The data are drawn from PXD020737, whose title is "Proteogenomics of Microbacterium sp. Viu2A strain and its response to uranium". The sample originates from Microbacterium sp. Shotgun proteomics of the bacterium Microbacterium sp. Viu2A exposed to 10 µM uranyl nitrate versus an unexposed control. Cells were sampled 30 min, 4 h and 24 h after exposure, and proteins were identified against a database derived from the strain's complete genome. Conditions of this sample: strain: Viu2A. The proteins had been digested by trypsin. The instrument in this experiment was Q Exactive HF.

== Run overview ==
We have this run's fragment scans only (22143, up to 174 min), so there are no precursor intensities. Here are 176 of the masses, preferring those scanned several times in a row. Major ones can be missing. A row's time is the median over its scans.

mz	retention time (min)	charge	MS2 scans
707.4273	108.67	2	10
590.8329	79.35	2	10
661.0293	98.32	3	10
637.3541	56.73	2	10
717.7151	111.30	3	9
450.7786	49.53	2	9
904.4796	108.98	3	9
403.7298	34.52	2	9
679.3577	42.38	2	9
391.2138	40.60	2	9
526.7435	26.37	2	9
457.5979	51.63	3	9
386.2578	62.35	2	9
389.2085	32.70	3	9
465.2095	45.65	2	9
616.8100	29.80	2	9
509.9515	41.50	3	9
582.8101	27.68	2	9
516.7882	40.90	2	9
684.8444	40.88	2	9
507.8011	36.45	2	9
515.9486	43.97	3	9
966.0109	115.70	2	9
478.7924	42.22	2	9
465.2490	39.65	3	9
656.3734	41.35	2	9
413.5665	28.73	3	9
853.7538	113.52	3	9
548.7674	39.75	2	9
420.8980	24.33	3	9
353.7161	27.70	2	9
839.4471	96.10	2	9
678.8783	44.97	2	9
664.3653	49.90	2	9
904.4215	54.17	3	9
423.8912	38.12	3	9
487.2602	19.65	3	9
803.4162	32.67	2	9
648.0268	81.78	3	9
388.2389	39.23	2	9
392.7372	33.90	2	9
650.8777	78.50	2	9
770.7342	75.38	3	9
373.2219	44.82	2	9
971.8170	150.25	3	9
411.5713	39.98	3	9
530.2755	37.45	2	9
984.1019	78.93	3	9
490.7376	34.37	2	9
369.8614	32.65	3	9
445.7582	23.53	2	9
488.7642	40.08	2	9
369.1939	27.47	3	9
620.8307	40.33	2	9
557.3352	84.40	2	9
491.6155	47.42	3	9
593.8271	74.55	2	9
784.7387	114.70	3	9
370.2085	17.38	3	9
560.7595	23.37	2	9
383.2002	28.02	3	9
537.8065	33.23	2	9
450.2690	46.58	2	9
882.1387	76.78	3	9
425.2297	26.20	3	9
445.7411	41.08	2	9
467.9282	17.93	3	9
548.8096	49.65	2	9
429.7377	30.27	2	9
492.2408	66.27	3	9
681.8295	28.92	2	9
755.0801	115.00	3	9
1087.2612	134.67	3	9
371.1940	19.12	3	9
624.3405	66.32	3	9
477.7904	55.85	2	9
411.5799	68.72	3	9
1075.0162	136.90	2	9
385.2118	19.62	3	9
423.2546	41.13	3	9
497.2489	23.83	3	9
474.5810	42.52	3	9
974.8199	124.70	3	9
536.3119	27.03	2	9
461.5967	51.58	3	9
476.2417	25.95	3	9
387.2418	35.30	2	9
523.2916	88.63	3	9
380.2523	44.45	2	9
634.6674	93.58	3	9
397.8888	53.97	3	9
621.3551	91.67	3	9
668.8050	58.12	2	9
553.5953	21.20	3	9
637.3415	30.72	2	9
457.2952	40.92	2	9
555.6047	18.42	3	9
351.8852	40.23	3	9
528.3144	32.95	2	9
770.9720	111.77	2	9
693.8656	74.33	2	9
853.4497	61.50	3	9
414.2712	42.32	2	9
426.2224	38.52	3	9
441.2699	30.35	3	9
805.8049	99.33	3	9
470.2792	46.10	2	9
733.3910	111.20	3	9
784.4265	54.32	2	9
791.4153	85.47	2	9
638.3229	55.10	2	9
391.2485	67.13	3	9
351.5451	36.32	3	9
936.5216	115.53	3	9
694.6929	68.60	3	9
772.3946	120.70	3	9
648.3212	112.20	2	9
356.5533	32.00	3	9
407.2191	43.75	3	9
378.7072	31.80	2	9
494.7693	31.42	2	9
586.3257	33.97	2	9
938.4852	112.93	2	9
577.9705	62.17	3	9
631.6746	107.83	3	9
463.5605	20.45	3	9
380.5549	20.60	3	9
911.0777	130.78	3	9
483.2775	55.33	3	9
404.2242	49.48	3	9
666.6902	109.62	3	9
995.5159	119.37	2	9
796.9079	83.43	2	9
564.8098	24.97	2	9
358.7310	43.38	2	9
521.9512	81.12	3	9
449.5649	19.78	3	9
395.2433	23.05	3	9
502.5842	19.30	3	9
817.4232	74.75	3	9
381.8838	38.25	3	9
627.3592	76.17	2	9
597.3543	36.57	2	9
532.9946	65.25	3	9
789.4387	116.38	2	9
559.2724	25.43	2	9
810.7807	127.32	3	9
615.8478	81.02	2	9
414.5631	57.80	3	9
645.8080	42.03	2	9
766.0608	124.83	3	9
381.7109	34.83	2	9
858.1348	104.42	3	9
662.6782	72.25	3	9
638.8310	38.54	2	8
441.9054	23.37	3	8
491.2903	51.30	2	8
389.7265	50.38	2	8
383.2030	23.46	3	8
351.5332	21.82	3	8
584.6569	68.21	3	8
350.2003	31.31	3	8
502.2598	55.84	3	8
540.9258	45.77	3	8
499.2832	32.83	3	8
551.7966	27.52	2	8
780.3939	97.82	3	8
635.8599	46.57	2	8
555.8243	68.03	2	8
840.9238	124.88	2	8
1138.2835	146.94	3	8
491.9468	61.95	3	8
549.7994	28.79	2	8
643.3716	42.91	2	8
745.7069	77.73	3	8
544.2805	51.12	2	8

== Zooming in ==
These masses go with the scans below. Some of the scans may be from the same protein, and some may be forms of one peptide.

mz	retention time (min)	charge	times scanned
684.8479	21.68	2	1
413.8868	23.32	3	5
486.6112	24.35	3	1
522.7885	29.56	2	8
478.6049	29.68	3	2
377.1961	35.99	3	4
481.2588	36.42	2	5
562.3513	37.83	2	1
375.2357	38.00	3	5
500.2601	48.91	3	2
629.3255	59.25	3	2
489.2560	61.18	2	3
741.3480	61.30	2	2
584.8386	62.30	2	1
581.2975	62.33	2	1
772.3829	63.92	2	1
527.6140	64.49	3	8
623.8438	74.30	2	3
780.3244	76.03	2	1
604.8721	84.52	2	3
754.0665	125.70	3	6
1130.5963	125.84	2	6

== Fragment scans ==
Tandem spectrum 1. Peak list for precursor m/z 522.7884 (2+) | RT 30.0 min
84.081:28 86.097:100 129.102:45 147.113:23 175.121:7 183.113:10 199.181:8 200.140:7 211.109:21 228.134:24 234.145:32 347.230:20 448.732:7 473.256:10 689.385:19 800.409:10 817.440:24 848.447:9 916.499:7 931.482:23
Peak identities:
84.081 → imm K-NH3
86.097 → imm L/I
129.102 → y1-H2O
147.113 → y1
200.140 → a2
211.109 → b2-NH3
228.134 → b2
234.145 → y2
347.230 → y3
689.385 → y6
800.409 → y7-NH3
817.440 → y7
931.482 → y8
Candidates, best first:
1) LNQDQVLSK: 99%
Protein: 50S ribosomal protein L35 (rpmI, A0ACD4BA93, Microbacterium maritypicum)

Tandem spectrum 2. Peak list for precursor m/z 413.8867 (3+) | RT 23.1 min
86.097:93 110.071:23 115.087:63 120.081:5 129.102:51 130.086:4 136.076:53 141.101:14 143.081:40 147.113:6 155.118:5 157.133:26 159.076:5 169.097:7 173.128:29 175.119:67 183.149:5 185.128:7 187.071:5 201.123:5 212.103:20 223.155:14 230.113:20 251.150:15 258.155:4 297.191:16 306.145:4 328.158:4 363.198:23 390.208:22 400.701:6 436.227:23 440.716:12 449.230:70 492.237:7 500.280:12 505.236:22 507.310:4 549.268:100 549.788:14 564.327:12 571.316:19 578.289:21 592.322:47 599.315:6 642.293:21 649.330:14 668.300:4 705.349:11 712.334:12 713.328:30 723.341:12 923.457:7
Peak identities:
86.097 → imm L/I
110.071 → imm H
175.119 → y1
223.155 → a2
251.150 → b2
258.155 → y2-H2O
363.198 → y3
436.227 → b5
492.237 → y4
549.268 → y5
564.327 → a7
592.322 → b7
705.349 → y7
Candidates, best first:
1) HIAGGVGVGESTR: 99%
Protein: Homoserine dehydrogenase (F6W70_06435, A0AAD3ZZJ3, Microbacterium maritypicum)

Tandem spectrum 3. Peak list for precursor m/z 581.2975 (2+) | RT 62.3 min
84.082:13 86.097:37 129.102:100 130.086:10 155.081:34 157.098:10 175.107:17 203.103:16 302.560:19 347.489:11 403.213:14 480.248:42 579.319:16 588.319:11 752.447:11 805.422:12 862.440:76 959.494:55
Peak identities:
86.097 → imm L/I
155.081 → PG internal
175.107 → a2
203.103 → b2
403.213 → y7 2+
480.248 → y9 2+
579.319 → y5
805.422 → y7
862.440 → y8
959.494 → y9
Candidates, best first:
1) TTPGPEGFLSR: 90%
Protein: Na+/H+ antiporter subunit A (F6W70_16550, A0AAD3ZXS2, Microbacterium maritypicum)

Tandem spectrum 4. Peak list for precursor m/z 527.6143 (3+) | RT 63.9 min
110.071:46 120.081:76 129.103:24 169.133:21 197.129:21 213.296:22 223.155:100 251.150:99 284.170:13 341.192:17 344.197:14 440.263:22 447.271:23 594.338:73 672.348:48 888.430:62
Peak identities:
110.071 → imm H
120.081 → imm F
129.103 → y1-H2O
169.133 → PV-CO internal
197.129 → PV internal
223.155 → a2
251.150 → b2
284.170 → y2
341.192 → y3
344.197 → PVF internal
440.263 → y4
447.271 → b4
594.338 → b5
672.348 → y6
888.430 → y8
Candidates, best first:
1) HIPVFVSETMVGHK: 99%
Protein: 30S ribosomal protein S19 (rpsS, A0ACD4B4A0, Microbacterium maritypicum)

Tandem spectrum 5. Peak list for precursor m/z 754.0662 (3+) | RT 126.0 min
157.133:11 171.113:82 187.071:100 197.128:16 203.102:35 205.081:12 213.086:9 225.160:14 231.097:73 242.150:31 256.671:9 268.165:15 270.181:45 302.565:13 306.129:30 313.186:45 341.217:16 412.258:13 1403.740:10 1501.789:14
Peak identities:
171.113 → b2
187.071 → y2-H2O
203.102 → TE-CO internal
205.081 → y2
213.086 → TE-H2O internal
231.097 → TE internal
242.150 → AVA internal
270.181 → b3
306.129 → y3
313.186 → AVAA internal
341.217 → b4
412.258 → b5
Candidates, best first:
1) VAVAAGALDGLLDRDAYVALTEG: 90%
Protein: Glycine cleavage system protein GcvH (gcvH, A0ACD4B2L7, Microbacterium maritypicum)

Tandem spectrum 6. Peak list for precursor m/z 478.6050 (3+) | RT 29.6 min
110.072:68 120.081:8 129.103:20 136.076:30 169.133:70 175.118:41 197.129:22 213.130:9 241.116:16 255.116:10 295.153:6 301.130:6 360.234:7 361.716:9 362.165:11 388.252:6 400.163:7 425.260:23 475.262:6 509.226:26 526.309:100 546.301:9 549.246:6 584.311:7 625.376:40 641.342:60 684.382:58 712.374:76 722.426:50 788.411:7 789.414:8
Peak identities:
110.072 → imm H
169.133 → PV-CO internal
175.118 → y1
197.129 → PV internal
295.153 → y2-NH3
361.716 → y6 2+
425.260 → y3
526.309 → y4
584.311 → b6
625.376 → y5
641.342 → b7
684.382 → a8
712.374 → b8
722.426 → y6
Candidates, best first:
1) LRDAAGGAPVTLHR: 99%
Protein: PF03932 family protein CutC (cutC, A0AAJ5VAC6, Microbacterium maritypicum)

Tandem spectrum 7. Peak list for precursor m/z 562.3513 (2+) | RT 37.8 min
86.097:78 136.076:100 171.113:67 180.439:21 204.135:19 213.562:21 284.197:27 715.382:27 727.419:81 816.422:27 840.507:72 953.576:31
Peak identities:
86.097 → imm L/I
171.113 → b2
204.135 → y2
284.197 → b3
727.419 → y7
840.507 → y8
Candidates, best first:
1) VAILGRPNVGK: 90%
Protein: GTPase Der (der, A0A4Y4BCM1, Microbacterium maritypicum)

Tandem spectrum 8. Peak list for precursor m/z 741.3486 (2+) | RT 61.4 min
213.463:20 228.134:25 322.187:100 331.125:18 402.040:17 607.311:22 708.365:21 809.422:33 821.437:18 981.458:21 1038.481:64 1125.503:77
Peak identities:
228.134 → b3
322.187 → y2
331.125 → GGES internal
607.311 → y5
708.365 → y6
809.422 → y7
981.458 → y9
1038.481 → y10
1125.503 → y11
Candidates, best first:
1) LGGESGGDTTGLDFR: 99%
Protein: Uncharacterized protein (NMQ05_14275, A0ACD4B3S5, Microbacterium maritypicum)

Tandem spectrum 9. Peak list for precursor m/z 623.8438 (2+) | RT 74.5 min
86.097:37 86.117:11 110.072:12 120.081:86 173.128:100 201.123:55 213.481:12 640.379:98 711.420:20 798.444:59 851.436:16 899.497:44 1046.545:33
Peak identities:
86.097 → imm L/I
120.081 → imm F
173.128 → a2
201.123 → b2
640.379 → y6
711.420 → y7
798.444 → y8
899.497 → y9
1046.545 → y10
Candidates, best first:
1) SLFTSAPASLPR: 90%
Protein: Phenylacetic acid degradation protein (paaE, A0A4Y4B7K5, Microbacterium maritypicum)

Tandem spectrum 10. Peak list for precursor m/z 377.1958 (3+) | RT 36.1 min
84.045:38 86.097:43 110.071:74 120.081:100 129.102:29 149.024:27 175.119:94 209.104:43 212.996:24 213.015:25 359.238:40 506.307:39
Peak identities:
84.045 → imm Q-NH3
86.097 → imm L/I
110.071 → imm H
120.081 → imm F
175.119 → y1
209.104 → b2
359.238 → y3
506.307 → y4
Candidates, best first:
1) HAATDQFALR: 90%
Protein: Isopeptide-forming domain-containing fimbrial protein (F6W70_16090, A0AAD3WZC3, Microbacterium maritypicum)

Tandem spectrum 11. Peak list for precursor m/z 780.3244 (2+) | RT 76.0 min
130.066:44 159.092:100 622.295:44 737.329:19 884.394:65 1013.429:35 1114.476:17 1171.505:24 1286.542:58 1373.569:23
Peak identities:
159.092 → imm W
622.295 → y5
737.329 → y6
884.394 → y7
1013.429 → y8
1114.476 → y9
1171.505 → y10
1286.542 → y11
1373.569 → y12
Candidates, best first:
1) WSDGTEFDSSWSR: 99%
Protein: Peptidyl-prolyl cis-trans isomerase (F6W70_06600, A0AAD3X4C4, Microbacterium maritypicum)

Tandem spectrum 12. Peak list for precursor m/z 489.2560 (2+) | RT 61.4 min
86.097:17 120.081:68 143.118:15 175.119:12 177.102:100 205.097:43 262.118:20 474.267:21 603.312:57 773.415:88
Peak identities:
86.097 → imm L/I
120.081 → imm F
175.119 → y1
177.102 → a2
205.097 → b2
262.118 → b3
474.267 → y4
603.312 → y5
773.415 → y7
Candidates, best first:
1) GFGLEEAVR: 99%
Protein: ROK family protein (F6W70_01065, A0AAD3X4N7, Microbacterium maritypicum)

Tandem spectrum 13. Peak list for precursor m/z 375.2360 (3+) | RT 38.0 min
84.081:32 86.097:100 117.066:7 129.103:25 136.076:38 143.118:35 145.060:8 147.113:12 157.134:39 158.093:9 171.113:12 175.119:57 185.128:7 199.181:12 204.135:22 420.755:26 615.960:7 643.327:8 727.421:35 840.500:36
The same neutral mass as scan 7, at another charge and at about the same time. Shared peaks include scan 7's b2, y2, y7 and y8.
Peak identities:
84.081 → imm K-NH3
86.097 → imm L/I
129.103 → y1-H2O
143.118 → a2
147.113 → y1
157.134 → AI-CO internal
171.113 → b2
185.128 → AI internal
204.135 → y2
420.755 → y8 2+
727.421 → y7
840.500 → y8
Candidates, best first:
1) VAILGRPNVGK: 99%
Protein: GTPase Der (der, A0A4Y4BCM1, Microbacterium maritypicum)

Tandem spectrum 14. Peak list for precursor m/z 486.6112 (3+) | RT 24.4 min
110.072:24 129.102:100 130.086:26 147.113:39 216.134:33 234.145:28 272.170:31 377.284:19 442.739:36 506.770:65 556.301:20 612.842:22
Peak identities:
129.102 → y1-H2O
130.086 → y1-NH3
147.113 → y1
216.134 → y2-H2O
234.145 → y2
442.739 → b7 2+
506.770 → b8 2+
556.301 → b9 2+
612.842 → b10 2+
Candidates, best first:
1) TRRLNQDQVLSK: 90%
Protein: 50S ribosomal protein L35 (rpmI, A0ACD4BA93, Microbacterium maritypicum)

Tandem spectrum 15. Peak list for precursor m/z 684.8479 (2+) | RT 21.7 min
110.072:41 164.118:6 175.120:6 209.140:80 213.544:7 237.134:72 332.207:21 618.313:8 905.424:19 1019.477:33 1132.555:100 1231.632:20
Peak identities:
110.072 → imm H
175.120 → y1
209.140 → a2
237.134 → b2
332.207 → b3-H2O
618.313 → y6
905.424 → y9
1019.477 → y10
1132.555 → y11
1231.632 → y12
Candidates, best first:
1) HVINGTETAEAAR: 99%
Protein: methylmalonate-semialdehyde dehydrogenase (CoA acylating) (F6W70_04280, A0AAD3X3M2, Microbacterium maritypicum)

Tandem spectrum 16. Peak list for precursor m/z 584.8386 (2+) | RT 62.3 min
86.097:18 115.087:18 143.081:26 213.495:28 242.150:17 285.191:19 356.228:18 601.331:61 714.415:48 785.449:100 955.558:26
Peak identities:
86.097 → imm L/I
115.087 → a2
143.081 → b2
242.150 → AGL internal
601.331 → y5
714.415 → y6
785.449 → y7
955.558 → y9
Candidates, best first:
1) AAAGLALEVTPR: 90%
Protein: biotin carboxylase (F6W70_08055, A0AAD3X595, Microbacterium maritypicum)

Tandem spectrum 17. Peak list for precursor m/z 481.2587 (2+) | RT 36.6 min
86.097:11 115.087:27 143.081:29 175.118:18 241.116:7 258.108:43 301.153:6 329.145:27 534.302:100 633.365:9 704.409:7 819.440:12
Peak identities:
115.087 → a2
143.081 → b2
175.118 → y1
258.108 → b3
301.153 → a4
329.145 → b4
534.302 → y4
633.365 → y5
704.409 → y6
819.440 → y7
Candidates, best first:
1) AADAVPVYR: 99%
Protein: Uncharacterized protein (NMQ05_14275, A0ACD4B3S5, Microbacterium maritypicum)

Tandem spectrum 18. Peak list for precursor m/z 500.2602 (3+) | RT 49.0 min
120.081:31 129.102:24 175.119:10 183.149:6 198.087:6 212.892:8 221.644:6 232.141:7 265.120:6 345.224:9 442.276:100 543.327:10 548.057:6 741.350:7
Peak identities:
120.081 → imm F
175.119 → y1
221.644 → y4 2+
232.141 → y2
265.120 → TY internal
345.224 → y3
442.276 → y4
543.327 → y5
741.350 → b7
Candidates, best first:
1) SGGKTYFNTTPLGR: 90%
Protein: Argininosuccinate synthase (argG, A0ACD4B6H0, Microbacterium maritypicum)

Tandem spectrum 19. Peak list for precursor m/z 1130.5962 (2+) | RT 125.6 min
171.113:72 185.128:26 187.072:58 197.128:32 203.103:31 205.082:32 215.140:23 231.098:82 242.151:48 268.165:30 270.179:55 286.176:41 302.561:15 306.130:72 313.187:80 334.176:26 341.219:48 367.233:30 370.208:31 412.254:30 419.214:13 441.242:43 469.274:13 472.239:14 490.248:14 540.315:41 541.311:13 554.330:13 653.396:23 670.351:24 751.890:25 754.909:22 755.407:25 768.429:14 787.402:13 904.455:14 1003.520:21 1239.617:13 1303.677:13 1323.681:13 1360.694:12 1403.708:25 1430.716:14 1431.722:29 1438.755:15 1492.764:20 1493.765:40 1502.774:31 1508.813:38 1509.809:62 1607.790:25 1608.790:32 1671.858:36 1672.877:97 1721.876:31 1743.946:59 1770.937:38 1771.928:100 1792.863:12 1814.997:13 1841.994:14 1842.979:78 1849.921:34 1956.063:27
Same neutral mass as scan 5, at another charge and at about the same time. Shared peaks include that scan's b2, b3, b4, b5, y2 and y3.
Peak identities:
171.113 → b2
187.072 → y2-H2O
205.082 → y2
242.151 → AVA internal
268.165 → ALT-H2O internal
270.179 → b3
286.176 → ALT internal
306.130 → y3
313.187 → AVAA internal
334.176 → AYV internal
341.219 → b4
412.254 → b5
419.214 → y4
469.274 → b6
472.239 → y5-H2O
490.248 → y5
540.315 → b7
653.396 → b8
754.909 → b16 2+
755.407 → b16 2+ isotope
768.429 → b9
1492.764 → y14
1508.813 → b16
1509.809 → b16 isotope
1607.790 → y15
1608.790 → y15 isotope
1671.858 → b17
1770.937 → b18
1841.994 → b19
Candidates, best first:
1) VAVAAGALDGLLDRDAYVALTEG: 99%
Protein: Glycine cleavage system protein GcvH (gcvH, A0ACD4B2L7, Microbacterium maritypicum)

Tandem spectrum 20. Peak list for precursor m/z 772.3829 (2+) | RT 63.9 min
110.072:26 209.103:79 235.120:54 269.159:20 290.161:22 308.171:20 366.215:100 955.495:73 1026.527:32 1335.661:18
Peak identities:
110.072 → imm H
209.103 → b2
235.120 → PH internal
269.159 → y2
290.161 → b3-H2O
308.171 → b3
366.215 → y3
1335.661 → y12
Candidates, best first:
1) HAVYYTASEGVPHL: 90%
Protein: 1,2-phenylacetyl-CoA epoxidase subunit B (paaB, A0ACD4B9L8, Microbacterium maritypicum)

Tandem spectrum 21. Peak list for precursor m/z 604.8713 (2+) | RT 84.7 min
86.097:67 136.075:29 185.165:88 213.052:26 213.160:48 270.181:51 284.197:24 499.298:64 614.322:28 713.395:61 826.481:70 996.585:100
Peak identities:
86.097 → imm L/I
185.165 → a2
213.160 → b2
270.181 → b3
284.197 → LGL internal
499.298 → y5
614.322 → y6
713.395 → y7
826.481 → y8
996.585 → y10
Candidates, best first:
1) VLGLLVDGAPVR: 99%
Protein: Alanine--tRNA ligase (alaS, A0A4Y4BA70, Microbacterium maritypicum)

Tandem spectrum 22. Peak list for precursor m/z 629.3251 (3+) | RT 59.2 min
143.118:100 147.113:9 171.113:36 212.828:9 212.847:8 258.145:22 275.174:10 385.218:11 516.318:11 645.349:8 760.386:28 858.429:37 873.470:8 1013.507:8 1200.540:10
Peak identities:
143.118 → a2
147.113 → y1
171.113 → b2
258.145 → a3
275.174 → y2
385.218 → y3-H2O
516.318 → y4
645.349 → y5
760.386 → y6
858.429 → y15 2+
873.470 → y7
1013.507 → b10
Candidates, best first:
1) AVDALRDNGTLDELQQK: 90%
Protein: Amino acid ABC transporter substrate-binding protein (F6W70_00125, A0A4Y4B4Z8, Microbacterium maritypicum)

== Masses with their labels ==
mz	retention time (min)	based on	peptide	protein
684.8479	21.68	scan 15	HVINGTETAEAAR	methylmalonate-semialdehyde dehydrogenase (CoA acylating) (A0AAD3X3M2)
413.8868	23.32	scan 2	HIAGGVGVGESTR	Homoserine dehydrogenase (A0AAD3ZZJ3)
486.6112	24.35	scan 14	TRRLNQDQVLSK	rpmI
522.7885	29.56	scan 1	LNQDQVLSK	rpmI
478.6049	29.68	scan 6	LRDAAGGAPVTLHR	cutC
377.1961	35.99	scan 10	HAATDQFALR	Isopeptide-forming domain-containing fimbrial protein (A0AAD3WZC3)
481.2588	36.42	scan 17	AADAVPVYR	Uncharacterized protein (A0ACD4B3S5)
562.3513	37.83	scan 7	VAILGRPNVGK	der
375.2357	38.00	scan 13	VAILGRPNVGK	der
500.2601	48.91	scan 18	SGGKTYFNTTPLGR	argG
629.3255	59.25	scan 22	AVDALRDNGTLDELQQK	Amino acid ABC transporter substrate-binding protein (A0A4Y4B4Z8)
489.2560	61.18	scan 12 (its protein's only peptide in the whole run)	GFGLEEAVR	ROK family protein (A0AAD3X4N7) (rests on one peptide)
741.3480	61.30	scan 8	LGGESGGDTTGLDFR	Uncharacterized protein (A0ACD4B3S5)
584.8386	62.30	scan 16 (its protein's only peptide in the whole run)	AAAGLALEVTPR	biotin carboxylase (A0AAD3X595) (rests on one peptide)
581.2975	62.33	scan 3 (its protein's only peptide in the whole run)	TTPGPEGFLSR	Na+/H+ antiporter subunit A (A0AAD3ZXS2) (rests on one peptide)
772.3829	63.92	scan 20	HAVYYTASEGVPHL	paaB
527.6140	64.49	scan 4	HIPVFVSETMVGHK	rpsS
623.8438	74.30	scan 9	SLFTSAPASLPR	paaE
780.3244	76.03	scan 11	WSDGTEFDSSWSR	Peptidyl-prolyl cis-trans isomerase (A0AAD3X4C4)
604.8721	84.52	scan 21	VLGLLVDGAPVR	alaS
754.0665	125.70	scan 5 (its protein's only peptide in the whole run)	VAVAAGALDGLLDRDAYVALTEG	gcvH (rests on one peptide)
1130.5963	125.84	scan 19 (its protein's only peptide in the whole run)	VAVAAGALDGLLDRDAYVALTEG	gcvH (rests on one peptide)

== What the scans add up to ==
- Scans 1 and 14: 2 peptides of 50S ribosomal protein L35 (rpmI, A0ACD4BA93, Microbacterium maritypicum). These scans cover residues 41-52 of its 64 residues.
- Scans 8 and 17: 2 peptides of Uncharacterized protein (NMQ05_14275, A0ACD4B3S5, Microbacterium maritypicum). These scans cover residues 656-670 and 882-890 of its 932 residues.